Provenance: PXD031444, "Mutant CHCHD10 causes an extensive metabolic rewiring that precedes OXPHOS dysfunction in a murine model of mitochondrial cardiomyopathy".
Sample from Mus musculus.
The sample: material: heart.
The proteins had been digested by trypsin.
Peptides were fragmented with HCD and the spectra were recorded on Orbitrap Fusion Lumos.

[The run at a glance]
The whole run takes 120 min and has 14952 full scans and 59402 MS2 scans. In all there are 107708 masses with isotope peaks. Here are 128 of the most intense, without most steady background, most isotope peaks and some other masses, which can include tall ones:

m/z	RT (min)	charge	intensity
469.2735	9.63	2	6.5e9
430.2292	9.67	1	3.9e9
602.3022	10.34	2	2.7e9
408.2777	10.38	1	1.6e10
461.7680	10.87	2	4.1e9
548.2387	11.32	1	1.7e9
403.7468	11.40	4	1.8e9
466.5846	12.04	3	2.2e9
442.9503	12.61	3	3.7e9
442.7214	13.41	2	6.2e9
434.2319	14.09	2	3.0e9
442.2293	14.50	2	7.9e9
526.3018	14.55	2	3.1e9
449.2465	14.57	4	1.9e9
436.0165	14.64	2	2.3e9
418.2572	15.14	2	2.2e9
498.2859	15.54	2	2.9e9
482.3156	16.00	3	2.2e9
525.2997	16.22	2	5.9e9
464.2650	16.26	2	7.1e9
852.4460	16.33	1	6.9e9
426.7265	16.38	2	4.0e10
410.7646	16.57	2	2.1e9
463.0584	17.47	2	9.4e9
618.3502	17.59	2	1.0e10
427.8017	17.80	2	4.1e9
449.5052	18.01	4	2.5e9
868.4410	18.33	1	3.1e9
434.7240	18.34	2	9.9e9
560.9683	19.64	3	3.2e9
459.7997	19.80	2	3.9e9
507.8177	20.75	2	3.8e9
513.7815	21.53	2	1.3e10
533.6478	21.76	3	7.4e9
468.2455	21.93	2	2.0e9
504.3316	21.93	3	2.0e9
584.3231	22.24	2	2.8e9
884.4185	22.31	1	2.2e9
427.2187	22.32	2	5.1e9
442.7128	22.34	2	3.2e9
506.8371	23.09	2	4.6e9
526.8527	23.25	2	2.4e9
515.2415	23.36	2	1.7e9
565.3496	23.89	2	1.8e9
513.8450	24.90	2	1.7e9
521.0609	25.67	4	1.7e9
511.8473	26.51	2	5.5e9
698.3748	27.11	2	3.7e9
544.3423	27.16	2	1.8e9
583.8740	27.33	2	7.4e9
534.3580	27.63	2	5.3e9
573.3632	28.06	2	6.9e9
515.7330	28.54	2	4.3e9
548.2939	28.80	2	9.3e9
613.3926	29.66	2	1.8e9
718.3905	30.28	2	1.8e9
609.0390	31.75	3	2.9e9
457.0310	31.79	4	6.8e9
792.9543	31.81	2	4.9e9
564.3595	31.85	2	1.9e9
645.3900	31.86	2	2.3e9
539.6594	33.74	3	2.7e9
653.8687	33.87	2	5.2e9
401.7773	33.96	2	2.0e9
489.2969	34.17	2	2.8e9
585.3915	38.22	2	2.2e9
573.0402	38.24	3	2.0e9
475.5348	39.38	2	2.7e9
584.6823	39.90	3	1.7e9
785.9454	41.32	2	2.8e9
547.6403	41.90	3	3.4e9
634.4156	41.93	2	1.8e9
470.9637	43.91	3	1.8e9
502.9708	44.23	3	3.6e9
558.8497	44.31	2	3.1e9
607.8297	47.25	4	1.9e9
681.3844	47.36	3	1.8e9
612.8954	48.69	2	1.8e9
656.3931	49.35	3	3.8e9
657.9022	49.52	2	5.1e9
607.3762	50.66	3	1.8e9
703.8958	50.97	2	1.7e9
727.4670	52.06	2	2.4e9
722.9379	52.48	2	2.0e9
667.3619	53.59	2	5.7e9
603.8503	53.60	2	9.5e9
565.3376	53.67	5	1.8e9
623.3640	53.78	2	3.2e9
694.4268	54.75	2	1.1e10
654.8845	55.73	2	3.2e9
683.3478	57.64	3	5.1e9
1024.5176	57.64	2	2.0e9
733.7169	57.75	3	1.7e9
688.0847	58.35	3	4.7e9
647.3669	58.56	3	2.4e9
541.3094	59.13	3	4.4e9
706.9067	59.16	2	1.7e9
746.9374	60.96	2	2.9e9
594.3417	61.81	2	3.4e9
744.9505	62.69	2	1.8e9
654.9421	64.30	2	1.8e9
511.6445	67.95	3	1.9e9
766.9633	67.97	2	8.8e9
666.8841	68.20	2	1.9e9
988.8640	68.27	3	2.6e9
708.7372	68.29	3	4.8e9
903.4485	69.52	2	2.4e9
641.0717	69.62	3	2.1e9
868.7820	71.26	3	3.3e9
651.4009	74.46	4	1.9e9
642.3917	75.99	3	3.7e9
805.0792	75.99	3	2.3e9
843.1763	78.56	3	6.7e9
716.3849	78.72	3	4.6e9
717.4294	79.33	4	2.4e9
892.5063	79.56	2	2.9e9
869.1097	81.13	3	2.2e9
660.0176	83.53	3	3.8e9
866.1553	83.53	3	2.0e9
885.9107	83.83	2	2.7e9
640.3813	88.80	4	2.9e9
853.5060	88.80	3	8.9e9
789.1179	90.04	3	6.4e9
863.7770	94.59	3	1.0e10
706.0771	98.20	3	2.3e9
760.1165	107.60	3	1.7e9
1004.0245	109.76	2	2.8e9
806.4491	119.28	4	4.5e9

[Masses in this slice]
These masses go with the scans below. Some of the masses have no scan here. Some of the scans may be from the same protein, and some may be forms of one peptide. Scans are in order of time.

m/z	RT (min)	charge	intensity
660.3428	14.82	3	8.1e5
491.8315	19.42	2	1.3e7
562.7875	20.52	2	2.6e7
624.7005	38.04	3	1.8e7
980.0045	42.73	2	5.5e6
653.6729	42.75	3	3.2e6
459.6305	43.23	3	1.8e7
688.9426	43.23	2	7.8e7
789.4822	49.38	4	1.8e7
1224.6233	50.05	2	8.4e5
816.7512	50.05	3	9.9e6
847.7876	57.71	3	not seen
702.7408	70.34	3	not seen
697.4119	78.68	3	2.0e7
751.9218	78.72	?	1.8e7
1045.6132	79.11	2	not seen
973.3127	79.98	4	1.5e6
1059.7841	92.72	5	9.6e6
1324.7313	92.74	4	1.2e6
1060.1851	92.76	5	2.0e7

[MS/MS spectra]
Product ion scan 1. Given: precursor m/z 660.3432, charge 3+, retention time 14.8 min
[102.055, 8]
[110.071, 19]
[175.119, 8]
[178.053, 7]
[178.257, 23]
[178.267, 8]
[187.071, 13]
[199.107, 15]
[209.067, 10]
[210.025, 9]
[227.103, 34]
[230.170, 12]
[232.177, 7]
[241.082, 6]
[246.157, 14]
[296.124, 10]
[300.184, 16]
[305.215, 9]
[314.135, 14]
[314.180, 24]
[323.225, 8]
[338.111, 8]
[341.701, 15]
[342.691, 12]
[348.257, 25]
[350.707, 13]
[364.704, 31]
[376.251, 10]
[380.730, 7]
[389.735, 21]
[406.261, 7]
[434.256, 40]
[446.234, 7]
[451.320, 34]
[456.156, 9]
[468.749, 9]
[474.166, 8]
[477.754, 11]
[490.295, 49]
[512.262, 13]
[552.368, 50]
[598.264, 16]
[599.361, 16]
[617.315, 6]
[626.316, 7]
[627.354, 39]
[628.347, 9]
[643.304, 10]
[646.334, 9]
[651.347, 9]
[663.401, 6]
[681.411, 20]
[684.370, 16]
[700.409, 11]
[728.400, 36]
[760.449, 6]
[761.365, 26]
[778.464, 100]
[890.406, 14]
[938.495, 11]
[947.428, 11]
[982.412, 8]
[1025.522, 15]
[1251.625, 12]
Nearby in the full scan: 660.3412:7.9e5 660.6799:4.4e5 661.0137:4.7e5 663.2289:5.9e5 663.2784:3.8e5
Sequence: [TMTpro]-ANHTPESC[Carbamidomethyl]PETK[TMTpro] (near certain, 99%)
Source protein: Titin (Ttn, A2ASS6)
Peak assignments:
mz,ion
102.055,imm(E)
110.071,imm(H)
199.107,internal TP
227.103,internal PE
296.124,internal PES-H2O
305.215,tag ion
314.135,internal PES
314.180,b3²⁺
348.257,a1
364.704,b4²⁺
376.251,b1
380.730,y4-H2O²⁺
389.735,y4²⁺
451.320,y1
468.749,b6-H2O²⁺
474.166,internal PESC[Carbamidomethyl]
477.754,b6²⁺
490.295,b2
512.262,b7-H2O²⁺
552.368,y2
599.361,a3
617.315,y8-H2O²⁺
626.316,y8²⁺
627.354,b3
663.401,y3-H2O
681.411,y3
700.409,a4
728.400,b4
760.449,y4-H2O
778.464,y4
938.495,y5
1025.522,y6
1251.625,y8

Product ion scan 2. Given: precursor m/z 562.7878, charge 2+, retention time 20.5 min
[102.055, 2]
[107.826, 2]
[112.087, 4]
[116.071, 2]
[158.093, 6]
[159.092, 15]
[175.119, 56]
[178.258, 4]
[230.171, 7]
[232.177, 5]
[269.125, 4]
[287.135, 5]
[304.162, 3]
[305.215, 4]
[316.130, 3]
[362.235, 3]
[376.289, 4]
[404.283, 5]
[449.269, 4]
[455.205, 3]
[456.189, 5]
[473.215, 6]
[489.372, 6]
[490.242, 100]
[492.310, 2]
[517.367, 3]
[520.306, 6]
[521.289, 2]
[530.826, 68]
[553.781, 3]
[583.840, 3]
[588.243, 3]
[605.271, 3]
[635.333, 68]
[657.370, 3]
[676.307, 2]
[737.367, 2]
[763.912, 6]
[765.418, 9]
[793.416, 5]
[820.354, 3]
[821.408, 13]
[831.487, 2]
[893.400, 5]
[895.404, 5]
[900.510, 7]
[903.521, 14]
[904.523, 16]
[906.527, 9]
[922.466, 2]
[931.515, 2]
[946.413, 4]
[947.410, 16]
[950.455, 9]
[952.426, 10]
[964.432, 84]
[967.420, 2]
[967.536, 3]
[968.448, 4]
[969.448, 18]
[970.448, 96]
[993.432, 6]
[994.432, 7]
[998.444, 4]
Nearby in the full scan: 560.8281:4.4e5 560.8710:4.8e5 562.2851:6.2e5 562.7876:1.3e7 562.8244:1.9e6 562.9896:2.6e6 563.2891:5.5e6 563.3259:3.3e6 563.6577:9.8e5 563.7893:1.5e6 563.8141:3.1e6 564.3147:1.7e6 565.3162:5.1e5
Sequence: [TMTpro]-GSADWER (near certain, 99%)
Source protein: Titin (Ttn, A2ASS6)
Peak assignments:
mz,ion
102.055,imm(E)
112.087,imm(R-NH3)
158.093,y1-NH3
159.092,imm(W)
175.119,y1
287.135,y2-NH3
304.162,y2
305.215,tag ion
362.235,b1
449.269,b2
473.215,y3-NH3
490.242,y3
492.310,a3
520.306,b3
553.781,precursor-H2O²⁺
588.243,y4-NH3
605.271,y4
635.333,b4
676.307,y5
793.416,a5
821.408,b5
922.466,a6
950.455,b6

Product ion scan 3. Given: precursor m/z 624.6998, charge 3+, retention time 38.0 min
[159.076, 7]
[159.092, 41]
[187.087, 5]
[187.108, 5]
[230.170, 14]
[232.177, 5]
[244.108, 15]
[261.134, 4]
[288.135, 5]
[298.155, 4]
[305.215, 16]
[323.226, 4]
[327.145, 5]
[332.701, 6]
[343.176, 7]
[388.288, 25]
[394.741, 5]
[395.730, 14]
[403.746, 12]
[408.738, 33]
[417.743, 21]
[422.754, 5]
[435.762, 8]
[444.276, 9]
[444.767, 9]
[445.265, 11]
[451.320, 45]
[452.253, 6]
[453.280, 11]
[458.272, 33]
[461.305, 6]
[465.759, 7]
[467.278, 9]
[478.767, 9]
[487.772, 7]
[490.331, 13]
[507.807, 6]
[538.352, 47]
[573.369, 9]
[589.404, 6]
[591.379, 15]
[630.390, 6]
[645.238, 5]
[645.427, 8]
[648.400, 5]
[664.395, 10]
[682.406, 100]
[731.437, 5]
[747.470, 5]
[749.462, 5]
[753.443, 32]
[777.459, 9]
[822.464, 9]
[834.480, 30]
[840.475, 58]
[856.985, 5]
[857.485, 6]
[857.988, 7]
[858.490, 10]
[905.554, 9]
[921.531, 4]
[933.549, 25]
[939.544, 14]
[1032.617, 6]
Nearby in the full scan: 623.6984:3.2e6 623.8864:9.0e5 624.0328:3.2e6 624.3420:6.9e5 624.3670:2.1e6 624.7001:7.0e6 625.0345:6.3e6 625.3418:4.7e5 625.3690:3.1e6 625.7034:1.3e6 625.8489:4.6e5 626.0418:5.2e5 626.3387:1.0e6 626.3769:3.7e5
Sequence: K[TMTpro]GTWGVVSAGSSK[TMTpro] (very likely, 90%); else [TMTpro]-KGTWGVVSAGSSK[TMTpro] (long shot, 5%)
Too few site-determining ions to place the modification firmly.
Source protein: Titin (Ttn, A2ASS6)
Peak assignments for the first candidate:
mz,ion
159.076,internal GT
159.092,imm(W)
187.108,internal VS
244.108,internal WG
288.135,internal TW
305.215,tag ion
332.701,y4-H2O²⁺
343.176,internal WGV
408.738,b5-H2O²⁺
417.743,b5²⁺
451.320,y1
458.272,b6-H2O²⁺
467.278,b6²⁺
490.331,b2
507.807,b7-H2O²⁺
538.352,y2
573.369,b3-H2O
591.379,b3
664.395,y4-H2O
682.406,y4
749.462,a4
753.443,y5
777.459,b4
822.464,y6-H2O
834.480,b5
840.475,y6
905.554,a6
921.531,y7-H2O
933.549,b6
939.544,y7
1032.617,b7

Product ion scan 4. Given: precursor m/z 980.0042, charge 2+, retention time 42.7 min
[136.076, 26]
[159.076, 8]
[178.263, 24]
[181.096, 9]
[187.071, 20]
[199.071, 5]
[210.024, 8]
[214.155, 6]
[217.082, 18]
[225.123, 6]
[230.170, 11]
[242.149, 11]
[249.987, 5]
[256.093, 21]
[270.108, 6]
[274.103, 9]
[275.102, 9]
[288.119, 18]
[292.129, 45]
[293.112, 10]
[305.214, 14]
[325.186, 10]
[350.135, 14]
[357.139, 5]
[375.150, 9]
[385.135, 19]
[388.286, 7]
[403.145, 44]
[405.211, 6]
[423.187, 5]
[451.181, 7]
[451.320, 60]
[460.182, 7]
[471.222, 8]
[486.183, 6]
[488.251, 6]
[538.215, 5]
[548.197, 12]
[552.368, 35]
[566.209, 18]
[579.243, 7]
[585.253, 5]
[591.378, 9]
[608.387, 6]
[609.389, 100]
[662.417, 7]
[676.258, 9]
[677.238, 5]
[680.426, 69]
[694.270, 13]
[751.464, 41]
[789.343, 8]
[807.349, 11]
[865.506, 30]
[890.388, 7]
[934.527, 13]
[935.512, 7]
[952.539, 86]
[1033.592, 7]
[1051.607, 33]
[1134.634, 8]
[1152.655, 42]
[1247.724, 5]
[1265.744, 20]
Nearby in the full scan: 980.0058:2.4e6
Sequence: DTGEYQLTVSNAAGTK[TMTpro] (near certain, 99%)
Source protein: Titin (Ttn, A2ASS6)
Peak assignments:
mz,ion
136.076,imm(Y)
159.076,internal TG
187.071,internal GE
199.071,b2-H2O
214.155,internal QL-CO
217.082,b2
242.149,internal QL
256.093,b3-H2O
270.108,internal TGE-H2O
274.103,b3
275.102,internal EY-H2O
288.119,internal TGE
292.129,internal YQ
293.112,internal EY
305.214,tag ion
350.135,internal GEY
375.150,a4
385.135,b4-H2O
403.145,b4
405.211,internal YQL
451.181,internal TGEY
451.320,y1
538.215,a5
548.197,b5-H2O
552.368,y2
566.209,b5
591.378,y3-H2O
609.389,y3
662.417,y4-H2O
676.258,b6-H2O
677.238,b6-NH3
680.426,y4
694.270,b6
751.464,y5
789.343,b7-H2O
807.349,b7
865.506,y6
890.388,b8-H2O
934.527,y7-H2O
935.512,y7-NH3
952.539,y7
1033.592,y8-H2O
1051.607,y8
1134.634,y9-H2O
1152.655,y9
1247.724,y10-H2O
1265.744,y10

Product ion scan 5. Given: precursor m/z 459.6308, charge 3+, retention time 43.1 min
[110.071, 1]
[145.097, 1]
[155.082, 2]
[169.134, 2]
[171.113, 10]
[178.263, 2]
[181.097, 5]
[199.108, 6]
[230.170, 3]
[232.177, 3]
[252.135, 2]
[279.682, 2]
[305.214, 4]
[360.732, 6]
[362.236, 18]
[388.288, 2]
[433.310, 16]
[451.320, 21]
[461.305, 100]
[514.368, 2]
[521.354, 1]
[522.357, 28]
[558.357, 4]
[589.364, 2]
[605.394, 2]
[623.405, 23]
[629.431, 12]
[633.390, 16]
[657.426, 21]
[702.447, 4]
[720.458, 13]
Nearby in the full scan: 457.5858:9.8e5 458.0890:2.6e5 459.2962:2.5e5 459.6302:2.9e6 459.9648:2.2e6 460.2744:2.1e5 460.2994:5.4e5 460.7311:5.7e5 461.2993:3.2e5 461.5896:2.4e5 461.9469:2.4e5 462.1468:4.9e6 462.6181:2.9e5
Sequence: [TMTpro]-GVPVPTAK[TMTpro] (near certain, 99%)
Source protein: Titin (Ttn, A2ASS6)
Peak assignments:
mz,ion
171.113,internal PT-CO
181.097,internal PT-H2O
199.108,internal PT
305.214,tag ion
360.732,y4²⁺
362.236,b1
433.310,a2
451.320,y1
461.305,b2
522.357,y2
558.357,b3
605.394,y3-H2O
623.405,y3
629.431,a4
657.426,b4
702.447,y4-H2O
720.458,y4

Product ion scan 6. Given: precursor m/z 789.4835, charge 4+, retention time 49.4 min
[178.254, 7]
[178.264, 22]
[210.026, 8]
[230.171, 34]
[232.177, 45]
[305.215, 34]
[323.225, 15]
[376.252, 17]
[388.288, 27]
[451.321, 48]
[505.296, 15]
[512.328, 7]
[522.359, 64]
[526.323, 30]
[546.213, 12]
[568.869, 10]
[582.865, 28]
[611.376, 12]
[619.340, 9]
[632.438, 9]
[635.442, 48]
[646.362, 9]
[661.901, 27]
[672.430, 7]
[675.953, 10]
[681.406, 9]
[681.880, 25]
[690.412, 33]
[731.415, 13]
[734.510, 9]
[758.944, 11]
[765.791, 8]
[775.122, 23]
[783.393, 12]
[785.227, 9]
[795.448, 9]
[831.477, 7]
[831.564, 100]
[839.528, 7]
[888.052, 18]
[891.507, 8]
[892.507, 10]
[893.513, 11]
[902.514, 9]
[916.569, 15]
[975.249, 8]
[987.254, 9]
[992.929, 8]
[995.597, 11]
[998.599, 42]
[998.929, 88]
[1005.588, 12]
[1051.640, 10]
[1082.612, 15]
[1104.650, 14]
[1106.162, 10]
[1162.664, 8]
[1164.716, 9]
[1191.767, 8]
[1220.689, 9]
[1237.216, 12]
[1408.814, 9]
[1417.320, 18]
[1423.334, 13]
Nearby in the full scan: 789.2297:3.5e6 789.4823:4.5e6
Sequence: [TMTpro]-AENK[TMTpro]IGTGPPTESK[TMTpro]PVIAK[TMTpro] at M+1 (near certain, 99%)
Source protein: Titin (Ttn, A2ASS6)
Peak assignments:
mz,ion
305.215,tag ion
376.252,b1
451.321,y1
505.296,b2
522.359,y2
526.323,b4²⁺
582.865,b5²⁺
611.376,b6²⁺
619.340,b3
632.438,y6²⁺
635.442,y3
661.901,b7²⁺
675.953,y7²⁺
681.406,b8-H2O²⁺
690.412,b8²⁺
734.510,y4
775.122,b14³⁺
831.564,y5
839.528,y10²⁺
888.052,y11²⁺
893.513,b12-H2O²⁺
902.514,b12²⁺
916.569,y12²⁺
995.597,y14²⁺
1051.640,b4
1164.716,b5

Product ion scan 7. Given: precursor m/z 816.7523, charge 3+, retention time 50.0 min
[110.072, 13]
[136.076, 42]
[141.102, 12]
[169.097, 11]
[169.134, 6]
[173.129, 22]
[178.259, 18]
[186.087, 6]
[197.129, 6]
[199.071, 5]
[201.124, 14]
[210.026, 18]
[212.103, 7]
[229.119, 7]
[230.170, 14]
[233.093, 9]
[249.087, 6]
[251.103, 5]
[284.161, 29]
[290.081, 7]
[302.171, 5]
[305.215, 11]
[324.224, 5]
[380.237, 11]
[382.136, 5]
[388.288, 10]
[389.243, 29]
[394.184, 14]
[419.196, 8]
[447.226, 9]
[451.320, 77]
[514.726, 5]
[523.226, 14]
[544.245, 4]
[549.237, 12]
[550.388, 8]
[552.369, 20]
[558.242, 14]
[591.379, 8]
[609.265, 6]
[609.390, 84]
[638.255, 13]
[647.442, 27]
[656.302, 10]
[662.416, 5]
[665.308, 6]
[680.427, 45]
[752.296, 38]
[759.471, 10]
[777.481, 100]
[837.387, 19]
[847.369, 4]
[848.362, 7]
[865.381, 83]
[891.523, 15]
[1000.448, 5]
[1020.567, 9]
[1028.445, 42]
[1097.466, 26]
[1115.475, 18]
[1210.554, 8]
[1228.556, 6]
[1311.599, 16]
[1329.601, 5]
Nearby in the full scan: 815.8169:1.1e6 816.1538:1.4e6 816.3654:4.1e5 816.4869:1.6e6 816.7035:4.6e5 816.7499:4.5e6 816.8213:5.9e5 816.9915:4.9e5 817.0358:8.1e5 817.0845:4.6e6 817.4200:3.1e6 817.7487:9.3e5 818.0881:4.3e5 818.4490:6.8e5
Sequence: NAAHEDGGIYSLTVENPAGTK[TMTpro] (near certain, 99%)
Source protein: Titin (Ttn, A2ASS6)
Peak assignments:
mz,ion
110.072,imm(H)
136.076,imm(Y)
141.102,internal PA-CO
169.097,internal PA
173.129,internal SL-CO
186.087,b2
201.124,internal SL
212.103,internal NP
229.119,internal VE
233.093,internal YS-H2O
251.103,internal YS
284.161,internal SLT-H2O
302.171,internal SLT
305.215,tag ion
380.237,y5-H2O²⁺
382.136,internal HED
389.243,y5²⁺
394.184,b4
451.320,y1
514.726,b10²⁺
523.226,b5
549.237,b11-H2O²⁺
552.369,y2
558.242,b11²⁺
591.379,y3-H2O
609.390,y3
638.255,b6
656.302,b13-H2O²⁺
662.416,y4-H2O
665.308,b13²⁺
680.427,y4
752.296,b8
759.471,y5-H2O
777.481,y5
837.387,a9
847.369,b9-H2O
848.362,b9-NH3
865.381,b9
891.523,y6
1000.448,a10
1020.567,y7
1028.445,b10
1097.466,b11-H2O
1115.475,b11
1210.554,b12-H2O
1228.556,b12
1311.599,b13-H2O
1329.601,b13

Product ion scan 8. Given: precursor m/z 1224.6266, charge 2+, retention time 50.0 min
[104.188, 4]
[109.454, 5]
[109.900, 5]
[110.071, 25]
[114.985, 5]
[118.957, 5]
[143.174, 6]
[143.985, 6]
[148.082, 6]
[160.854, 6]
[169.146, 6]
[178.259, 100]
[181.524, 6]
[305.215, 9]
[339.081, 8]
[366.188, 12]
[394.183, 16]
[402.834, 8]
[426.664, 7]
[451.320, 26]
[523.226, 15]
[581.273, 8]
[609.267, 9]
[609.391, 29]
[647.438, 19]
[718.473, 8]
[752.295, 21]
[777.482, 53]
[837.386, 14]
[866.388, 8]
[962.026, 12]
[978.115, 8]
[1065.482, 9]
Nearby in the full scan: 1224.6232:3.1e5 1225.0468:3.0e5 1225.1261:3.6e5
Same neutral mass as scan 7, at another charge and at about the same time. Shared peaks include scan 7's b4, b5, b8, y1, y3 and y5.
Sequence: NAAHEDGGIYSLTVENPAGTK[TMTpro] (very likely, 90%)
Source protein: Titin (Ttn, A2ASS6)
Peak assignments:
mz,ion
110.071,imm(H)
305.215,tag ion
366.188,a4
394.183,b4
451.320,y1
523.226,b5
609.391,y3
752.295,b8
777.482,y5

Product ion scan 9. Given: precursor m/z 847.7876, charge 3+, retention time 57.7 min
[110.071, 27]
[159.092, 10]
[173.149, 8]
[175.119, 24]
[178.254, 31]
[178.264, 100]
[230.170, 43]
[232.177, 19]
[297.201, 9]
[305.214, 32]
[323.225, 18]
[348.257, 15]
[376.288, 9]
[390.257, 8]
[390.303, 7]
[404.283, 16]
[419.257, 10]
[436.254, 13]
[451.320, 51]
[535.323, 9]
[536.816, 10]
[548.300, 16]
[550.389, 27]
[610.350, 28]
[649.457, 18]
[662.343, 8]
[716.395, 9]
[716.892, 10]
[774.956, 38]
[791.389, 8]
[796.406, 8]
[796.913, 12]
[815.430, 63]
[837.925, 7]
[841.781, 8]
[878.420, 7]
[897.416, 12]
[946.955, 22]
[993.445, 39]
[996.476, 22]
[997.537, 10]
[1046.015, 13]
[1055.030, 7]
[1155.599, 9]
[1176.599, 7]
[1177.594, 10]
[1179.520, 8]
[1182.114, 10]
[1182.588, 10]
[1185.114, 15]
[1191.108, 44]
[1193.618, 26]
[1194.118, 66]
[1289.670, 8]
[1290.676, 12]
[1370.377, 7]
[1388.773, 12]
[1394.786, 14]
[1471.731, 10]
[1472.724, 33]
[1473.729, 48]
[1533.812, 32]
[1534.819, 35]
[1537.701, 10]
Sequence: [TMTpro]-NEGGESDWVRTEEVVVK[TMTpro] (near certain, 99%)
Source protein: Titin (Ttn, A2ASS6)
Peak assignments:
mz,ion
159.092,imm(W)
305.214,tag ion
419.257,b1
451.320,y1
548.300,b2
550.389,y2
649.457,y3
662.343,b4
774.956,y10²⁺
791.389,b5
841.781,precursor-H2O³⁺
878.420,b6
897.416,b13²⁺
946.955,b14²⁺
993.445,b7
996.476,b15²⁺
997.537,y15²⁺
1046.015,b16²⁺
1179.520,b8

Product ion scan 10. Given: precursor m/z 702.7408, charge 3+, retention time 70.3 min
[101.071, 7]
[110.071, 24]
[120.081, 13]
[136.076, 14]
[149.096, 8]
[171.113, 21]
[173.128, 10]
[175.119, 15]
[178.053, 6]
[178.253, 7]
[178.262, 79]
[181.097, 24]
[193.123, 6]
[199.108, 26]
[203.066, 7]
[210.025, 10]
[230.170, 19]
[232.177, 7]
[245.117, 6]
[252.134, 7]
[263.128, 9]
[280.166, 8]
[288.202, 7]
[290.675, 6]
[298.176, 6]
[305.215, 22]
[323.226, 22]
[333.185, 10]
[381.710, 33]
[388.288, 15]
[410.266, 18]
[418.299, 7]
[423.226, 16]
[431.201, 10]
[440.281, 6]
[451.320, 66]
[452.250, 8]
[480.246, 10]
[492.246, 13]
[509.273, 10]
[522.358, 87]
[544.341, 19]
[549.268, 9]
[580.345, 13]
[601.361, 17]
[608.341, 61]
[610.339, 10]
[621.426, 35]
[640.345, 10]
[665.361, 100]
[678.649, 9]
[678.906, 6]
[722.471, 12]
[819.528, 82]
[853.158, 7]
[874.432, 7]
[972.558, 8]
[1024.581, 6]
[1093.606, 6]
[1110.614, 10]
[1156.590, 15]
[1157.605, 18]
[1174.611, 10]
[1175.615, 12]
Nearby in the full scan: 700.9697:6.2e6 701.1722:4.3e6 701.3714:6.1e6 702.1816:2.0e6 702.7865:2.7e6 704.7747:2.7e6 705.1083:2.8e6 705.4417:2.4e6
Sequence: [TMTpro]-M[Oxidation]GVGPPLDSIPTVAK[TMTpro] (near certain, 99%)
Source protein: Titin (Ttn, A2ASS6)
Peak assignments:
mz,ion
171.113,internal VA
181.097,internal PT-H2O
199.108,internal PT
203.066,internal DS
252.134,internal GPP
280.166,internal SIP-H2O
298.176,internal SIP
305.215,tag ion
410.266,y5²⁺
423.226,internal PPLD
451.320,y1
452.250,b1
509.273,b2
522.358,y2
544.341,b3-CH4SO
580.345,a3
601.361,b4-CH4SO
608.341,b3
621.426,y3
665.361,b4
722.471,y4
819.528,y5
972.558,b7
1110.614,b9-CH4SO
1156.590,b9-H2O
1174.611,b9
1175.615,b9 M+1

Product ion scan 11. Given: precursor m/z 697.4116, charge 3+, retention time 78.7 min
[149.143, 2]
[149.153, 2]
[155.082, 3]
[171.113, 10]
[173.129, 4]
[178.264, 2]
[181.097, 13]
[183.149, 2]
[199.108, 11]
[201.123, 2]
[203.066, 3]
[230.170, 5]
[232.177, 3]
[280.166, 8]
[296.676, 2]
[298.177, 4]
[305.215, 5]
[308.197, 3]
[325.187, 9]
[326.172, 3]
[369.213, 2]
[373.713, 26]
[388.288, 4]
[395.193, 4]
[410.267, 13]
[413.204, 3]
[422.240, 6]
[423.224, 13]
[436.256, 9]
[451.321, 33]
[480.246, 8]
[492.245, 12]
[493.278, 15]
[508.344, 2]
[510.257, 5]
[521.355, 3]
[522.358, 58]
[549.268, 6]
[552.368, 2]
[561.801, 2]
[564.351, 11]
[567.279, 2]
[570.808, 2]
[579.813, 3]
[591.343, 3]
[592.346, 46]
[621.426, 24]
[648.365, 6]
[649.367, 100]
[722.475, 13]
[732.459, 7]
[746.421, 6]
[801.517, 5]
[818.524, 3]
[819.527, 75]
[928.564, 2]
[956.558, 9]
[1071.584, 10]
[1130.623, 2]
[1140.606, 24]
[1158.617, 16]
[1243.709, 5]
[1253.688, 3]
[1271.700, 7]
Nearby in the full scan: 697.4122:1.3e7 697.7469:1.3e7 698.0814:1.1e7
Compared with scan 10, this peptide measures about 15.99 Da lighter. Recurring here: scan 10's y1, y2, y3, y4, y5 and y5²⁺. Shifted by that mass: that scan's b1 to 436.256, b2 to 493.278, b3 to 592.346, b4 to 649.367, b7 to 956.558.
Sequence: [TMTpro]-MGVGPPLDSIPTVAK[TMTpro] (near certain, 99%)
Source protein: Titin (Ttn, A2ASS6)
Peak assignments:
mz,ion
155.082,internal GP
171.113,internal VA
173.129,internal SI-CO
181.097,internal PT-H2O
199.108,internal PT
201.123,internal SI
203.066,internal DS
280.166,internal SIP-H2O
298.177,internal SIP
305.215,tag ion
308.197,internal PPL
326.172,internal PLD
369.213,internal PTVA
410.267,y5²⁺
413.204,internal PLDS
423.224,internal PPLD
436.256,b1
451.321,y1
493.278,b2
510.257,internal PPLDS
522.358,y2
564.351,a3
592.346,b3
621.426,y3
649.367,b4
722.475,y4
746.421,b5
801.517,y5-H2O
819.527,y5
928.564,a7
956.558,b7
1071.584,b8
1130.623,a9
1140.606,b9-H2O
1158.617,b9
1243.709,a10
1253.688,b10-H2O
1271.700,b10

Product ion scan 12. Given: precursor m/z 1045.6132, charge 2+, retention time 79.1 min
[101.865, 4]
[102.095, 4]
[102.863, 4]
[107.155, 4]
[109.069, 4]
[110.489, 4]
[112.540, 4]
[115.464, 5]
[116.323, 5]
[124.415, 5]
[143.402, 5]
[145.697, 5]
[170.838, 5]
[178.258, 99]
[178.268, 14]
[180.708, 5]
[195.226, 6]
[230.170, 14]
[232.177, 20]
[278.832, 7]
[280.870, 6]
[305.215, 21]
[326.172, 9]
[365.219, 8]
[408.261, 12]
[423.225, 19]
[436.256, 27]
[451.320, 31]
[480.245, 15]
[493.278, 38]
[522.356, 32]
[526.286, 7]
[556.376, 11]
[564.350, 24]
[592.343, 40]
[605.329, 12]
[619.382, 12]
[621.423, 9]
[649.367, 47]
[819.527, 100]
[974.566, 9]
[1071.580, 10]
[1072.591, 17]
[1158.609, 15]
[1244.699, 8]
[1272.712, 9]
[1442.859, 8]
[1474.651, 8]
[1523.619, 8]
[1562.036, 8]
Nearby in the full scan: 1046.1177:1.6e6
Same neutral mass as scan 11, in a different charge state and at about the same time. Shared peaks include scan 11's b3, b4, b8, b9, y1, y2, y3 and y5.
Sequence: [TMTpro]-MGVGPPLDSIPTVAK[TMTpro] (near certain, 99%)
Source protein: Titin (Ttn, A2ASS6)
Peak assignments:
mz,ion
305.215,tag ion
326.172,internal PLD
365.219,internal GPPL
408.261,a1
423.225,internal PPLD
436.256,b1
451.320,y1
493.278,b2
522.356,y2
526.286,internal PLDSI
564.350,a3
592.343,b3
621.423,y3
649.367,b4
819.527,y5
1071.580,b8
1158.609,b9

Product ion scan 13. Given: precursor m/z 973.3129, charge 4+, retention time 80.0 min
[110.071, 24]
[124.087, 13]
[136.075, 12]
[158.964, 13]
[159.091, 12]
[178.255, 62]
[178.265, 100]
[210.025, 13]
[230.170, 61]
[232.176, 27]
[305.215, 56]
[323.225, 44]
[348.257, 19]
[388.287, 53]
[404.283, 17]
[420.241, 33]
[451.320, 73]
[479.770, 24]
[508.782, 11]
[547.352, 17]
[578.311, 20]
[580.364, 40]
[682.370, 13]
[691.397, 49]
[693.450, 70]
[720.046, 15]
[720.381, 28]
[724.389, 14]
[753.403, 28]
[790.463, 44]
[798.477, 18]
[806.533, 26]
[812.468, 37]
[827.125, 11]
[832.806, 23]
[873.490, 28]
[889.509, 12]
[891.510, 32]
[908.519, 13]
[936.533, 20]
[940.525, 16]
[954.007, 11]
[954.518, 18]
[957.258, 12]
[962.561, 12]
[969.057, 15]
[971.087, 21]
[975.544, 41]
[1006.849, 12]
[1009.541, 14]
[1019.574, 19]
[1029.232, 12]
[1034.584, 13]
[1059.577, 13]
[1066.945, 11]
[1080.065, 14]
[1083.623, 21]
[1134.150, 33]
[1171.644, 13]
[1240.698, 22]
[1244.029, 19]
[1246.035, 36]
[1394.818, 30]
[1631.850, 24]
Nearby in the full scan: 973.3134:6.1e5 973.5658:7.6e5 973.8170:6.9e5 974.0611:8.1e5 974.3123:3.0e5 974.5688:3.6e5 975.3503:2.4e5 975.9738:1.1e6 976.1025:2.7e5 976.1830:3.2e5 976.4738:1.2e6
Sequence: [TMTpro]-DSALVTWNK[TMTpro]PNDGGK[TMTpro]PITNYILEK[TMTpro] (near certain, 99%)
Source protein: Titin (Ttn, A2ASS6)
Peak assignments:
mz,ion
136.075,imm(Y)
159.091,imm(W)
305.215,tag ion
420.241,b1
451.320,y1
547.352,internal NK[TMTpro]
578.311,b3
580.364,y2
691.397,b4
693.450,y3
790.463,b5
806.533,y4
812.468,b9²⁺
832.806,b15³⁺
891.510,b6
936.533,b18³⁺
969.057,precursor-NH3⁴⁺
971.087,y12²⁺
1059.577,b7-H2O
1134.150,y15²⁺
1394.818,y9

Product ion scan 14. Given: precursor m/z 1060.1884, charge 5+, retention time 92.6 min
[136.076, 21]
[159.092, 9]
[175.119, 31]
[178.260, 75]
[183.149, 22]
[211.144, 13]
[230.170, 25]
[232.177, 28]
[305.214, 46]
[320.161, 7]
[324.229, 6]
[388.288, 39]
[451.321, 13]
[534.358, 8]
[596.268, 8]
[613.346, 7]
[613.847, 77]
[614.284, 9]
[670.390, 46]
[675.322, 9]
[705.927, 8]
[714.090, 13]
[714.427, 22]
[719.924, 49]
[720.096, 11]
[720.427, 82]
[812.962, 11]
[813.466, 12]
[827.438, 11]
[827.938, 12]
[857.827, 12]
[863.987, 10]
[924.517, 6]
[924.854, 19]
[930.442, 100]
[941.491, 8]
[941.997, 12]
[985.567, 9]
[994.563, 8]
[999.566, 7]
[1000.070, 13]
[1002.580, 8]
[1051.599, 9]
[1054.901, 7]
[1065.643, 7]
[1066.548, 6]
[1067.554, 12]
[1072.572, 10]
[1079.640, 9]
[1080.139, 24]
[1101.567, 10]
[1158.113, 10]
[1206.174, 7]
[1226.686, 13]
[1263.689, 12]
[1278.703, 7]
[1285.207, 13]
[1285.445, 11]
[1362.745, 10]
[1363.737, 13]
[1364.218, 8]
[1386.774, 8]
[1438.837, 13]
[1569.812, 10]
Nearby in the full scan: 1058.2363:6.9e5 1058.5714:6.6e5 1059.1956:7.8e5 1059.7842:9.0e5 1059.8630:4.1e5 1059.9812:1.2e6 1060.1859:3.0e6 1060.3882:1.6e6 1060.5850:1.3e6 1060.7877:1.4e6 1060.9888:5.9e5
Sequence: [TMTpro]-SK[TMTpro]ESADLVWTK[TMTpro]PLSDGGSPILGYVVEYQK[TMTpro]PGTAQWDR at M+2 (very likely, 85%); else something unlisted (long shot, 15%)
Source protein: Titin (Ttn, A2ASS6)
Peak assignments:
mz,ion
136.076,imm(Y)
159.092,imm(W)
175.119,y1
305.214,tag ion
320.161,internal GYV
324.229,internal PIL
613.847,b6²⁺
670.390,b7²⁺
675.322,y5
719.924,b8²⁺
720.096,b11³⁺
720.427,b11³⁺ M+1
812.962,b9²⁺
813.466,b9²⁺ M+1
827.438,y11²⁺
827.938,y11²⁺ M+1
924.517,b18³⁺
924.854,b18³⁺ M+1
930.442,y8
941.491,y13²⁺
941.997,y13²⁺ M+1
994.563,b20³⁺
1079.640,b11²⁺
1080.139,b11²⁺ M+1
1226.686,b6
1362.745,y9
1363.737,y9 M+1
1438.837,b8

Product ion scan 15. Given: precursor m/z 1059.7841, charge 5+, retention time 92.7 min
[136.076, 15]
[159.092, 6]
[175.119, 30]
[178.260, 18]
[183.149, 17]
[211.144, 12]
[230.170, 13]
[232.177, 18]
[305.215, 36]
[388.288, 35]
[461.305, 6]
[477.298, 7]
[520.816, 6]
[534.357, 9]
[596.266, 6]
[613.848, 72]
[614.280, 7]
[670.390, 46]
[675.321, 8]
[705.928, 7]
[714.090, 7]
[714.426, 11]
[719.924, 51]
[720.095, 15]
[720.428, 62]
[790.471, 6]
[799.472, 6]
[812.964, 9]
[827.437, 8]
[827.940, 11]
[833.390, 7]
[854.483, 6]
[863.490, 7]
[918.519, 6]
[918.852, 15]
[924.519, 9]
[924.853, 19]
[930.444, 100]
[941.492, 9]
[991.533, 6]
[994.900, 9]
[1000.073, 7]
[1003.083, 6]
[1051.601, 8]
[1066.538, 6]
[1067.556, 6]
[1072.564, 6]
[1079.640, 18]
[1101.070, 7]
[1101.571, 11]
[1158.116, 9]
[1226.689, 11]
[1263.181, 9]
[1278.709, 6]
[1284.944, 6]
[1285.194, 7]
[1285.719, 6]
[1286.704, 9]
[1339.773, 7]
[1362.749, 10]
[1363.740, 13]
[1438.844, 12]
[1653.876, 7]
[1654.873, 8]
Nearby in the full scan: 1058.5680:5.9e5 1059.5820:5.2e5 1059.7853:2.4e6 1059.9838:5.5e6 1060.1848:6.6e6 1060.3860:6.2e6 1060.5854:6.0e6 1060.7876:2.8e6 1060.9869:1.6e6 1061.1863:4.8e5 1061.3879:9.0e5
Sequence: [TMTpro]-SK[TMTpro]ESADLVWTK[TMTpro]PLSDGGSPILGYVVEYQK[TMTpro]PGTAQWDR (near certain, 99%)
Source protein: Titin (Ttn, A2ASS6)
Peak assignments:
mz,ion
136.076,imm(Y)
159.092,imm(W)
175.119,y1
183.149,internal PL-CO
211.144,internal PL
305.215,tag ion
477.298,b3²⁺
520.816,b4²⁺
534.357,internal TK[TMTpro]
613.848,b6²⁺
670.390,b7²⁺
675.321,y5
719.924,b8²⁺
720.095,b11³⁺
720.428,b8²⁺ M+1
812.964,b9²⁺
827.437,y11²⁺
827.940,y11²⁺ M+1
833.390,y7
854.483,b10-H2O²⁺
863.490,b10²⁺
924.519,b18³⁺
924.853,b18³⁺ M+1
930.444,y8
941.492,y13²⁺
1072.564,y15²⁺
1079.640,b11²⁺
1101.070,y16²⁺
1101.571,y16²⁺ M+1
1226.689,b6
1339.773,b7
1362.749,y9
1438.844,b8
1653.876,y11
1654.873,y11 M+1

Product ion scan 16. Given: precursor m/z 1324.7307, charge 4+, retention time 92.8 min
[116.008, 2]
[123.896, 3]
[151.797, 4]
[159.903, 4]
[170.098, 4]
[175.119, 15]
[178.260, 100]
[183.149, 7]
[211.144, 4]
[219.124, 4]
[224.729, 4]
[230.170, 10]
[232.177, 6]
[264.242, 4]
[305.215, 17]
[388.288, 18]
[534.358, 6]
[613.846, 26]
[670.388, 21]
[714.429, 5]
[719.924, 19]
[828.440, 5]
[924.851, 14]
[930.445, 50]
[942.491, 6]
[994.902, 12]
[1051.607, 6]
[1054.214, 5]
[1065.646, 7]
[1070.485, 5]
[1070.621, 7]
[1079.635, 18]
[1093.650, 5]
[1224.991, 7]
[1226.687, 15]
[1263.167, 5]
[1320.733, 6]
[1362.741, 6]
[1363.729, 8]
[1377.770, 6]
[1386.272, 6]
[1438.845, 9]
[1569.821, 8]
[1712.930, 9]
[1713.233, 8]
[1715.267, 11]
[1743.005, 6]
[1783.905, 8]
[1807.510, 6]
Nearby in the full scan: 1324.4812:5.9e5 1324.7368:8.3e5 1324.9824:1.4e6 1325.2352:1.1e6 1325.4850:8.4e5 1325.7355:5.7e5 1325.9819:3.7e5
Sequence: [TMTpro]-SK[TMTpro]ESADLVWTK[TMTpro]PLSDGGSPILGYVVEYQK[TMTpro]PGTAQWDR at M+1 (long shot, 35%); else [TMTpro]-SK[TMTpro]ESADLVWTK[TMTpro]PLSDGGSPILGYVVEYQ[Deamidated]K[TMTpro]PGTAQWDR (long shot, 20%); else something unlisted (toss-up, 45%)
A deamidated peptide is hard to tell from a heavier isotope of the unmodified one.
Source protein: Titin (Ttn, A2ASS6), if the peptide is right
Peak assignments for the first candidate:
mz,ion
175.119,y1
305.215,tag ion
613.846,b6²⁺
670.388,b7²⁺
719.924,b8²⁺
930.445,y8
1079.635,b11²⁺
1093.650,b5-H2O
1226.687,b6
1362.741,y9
1377.770,b18-NH3²⁺
1386.272,b18²⁺
1438.845,b8

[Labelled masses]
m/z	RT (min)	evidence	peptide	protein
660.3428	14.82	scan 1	[TMTpro]-ANHTPESC[Carbamidomethyl]PETK[TMTpro]	Ttn
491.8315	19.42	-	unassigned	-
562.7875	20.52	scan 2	[TMTpro]-GSADWER	Ttn
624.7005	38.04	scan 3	K[TMTpro]GTWGVVSAGSSK[TMTpro] (site uncertain)	Ttn
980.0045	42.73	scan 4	DTGEYQLTVSNAAGTK[TMTpro]	Ttn
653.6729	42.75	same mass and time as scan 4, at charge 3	DTGEYQLTVSNAAGTK[TMTpro]	Ttn
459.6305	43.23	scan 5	[TMTpro]-GVPVPTAK[TMTpro]	Ttn
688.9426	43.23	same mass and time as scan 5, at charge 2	[TMTpro]-GVPVPTAK[TMTpro]	Ttn
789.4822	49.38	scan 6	[TMTpro]-AENK[TMTpro]IGTGPPTESK[TMTpro]PVIAK[TMTpro] at M+1	Ttn
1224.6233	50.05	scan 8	NAAHEDGGIYSLTVENPAGTK[TMTpro]	Ttn
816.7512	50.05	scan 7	NAAHEDGGIYSLTVENPAGTK[TMTpro]	Ttn
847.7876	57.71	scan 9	[TMTpro]-NEGGESDWVRTEEVVVK[TMTpro]	Ttn
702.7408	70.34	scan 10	[TMTpro]-M[Oxidation]GVGPPLDSIPTVAK[TMTpro]	Ttn
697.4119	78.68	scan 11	[TMTpro]-MGVGPPLDSIPTVAK[TMTpro]	Ttn
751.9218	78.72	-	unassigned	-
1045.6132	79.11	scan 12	[TMTpro]-MGVGPPLDSIPTVAK[TMTpro]	Ttn
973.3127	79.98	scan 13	[TMTpro]-DSALVTWNK[TMTpro]PNDGGK[TMTpro]PITNYILEK[TMTpro]	Ttn
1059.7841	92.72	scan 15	[TMTpro]-SK[TMTpro]ESADLVWTK[TMTpro]PLSDGGSPILGYVVEYQK[TMTpro]PGTAQWDR	Ttn
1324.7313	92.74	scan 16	[TMTpro]-SK[TMTpro]ESADLVWTK[TMTpro]PLSDGGSPILGYVVEYQK[TMTpro]PGTAQWDR at M+1 (only a guess)	Ttn, if the peptide is right
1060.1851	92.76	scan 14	[TMTpro]-SK[TMTpro]ESADLVWTK[TMTpro]PLSDGGSPILGYVVEYQK[TMTpro]PGTAQWDR at M+2	Ttn

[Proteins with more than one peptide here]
- Scans 1, 2, 3, 4, 5, 6, 7, 8, 9, 10, 11, 12, 13, 14 and 15: 11 peptides of Titin (Ttn, A2ASS6). These scans cover residues 18815-18838, 18951-18962, 19067-19087, 19325-19332, 19366-19381, 19437-19449, 19473-19487, 19605-19641, 19932-19938, 19968-19984 and 20161-20179 of its 35213 residues. Scan 16 may belong here too.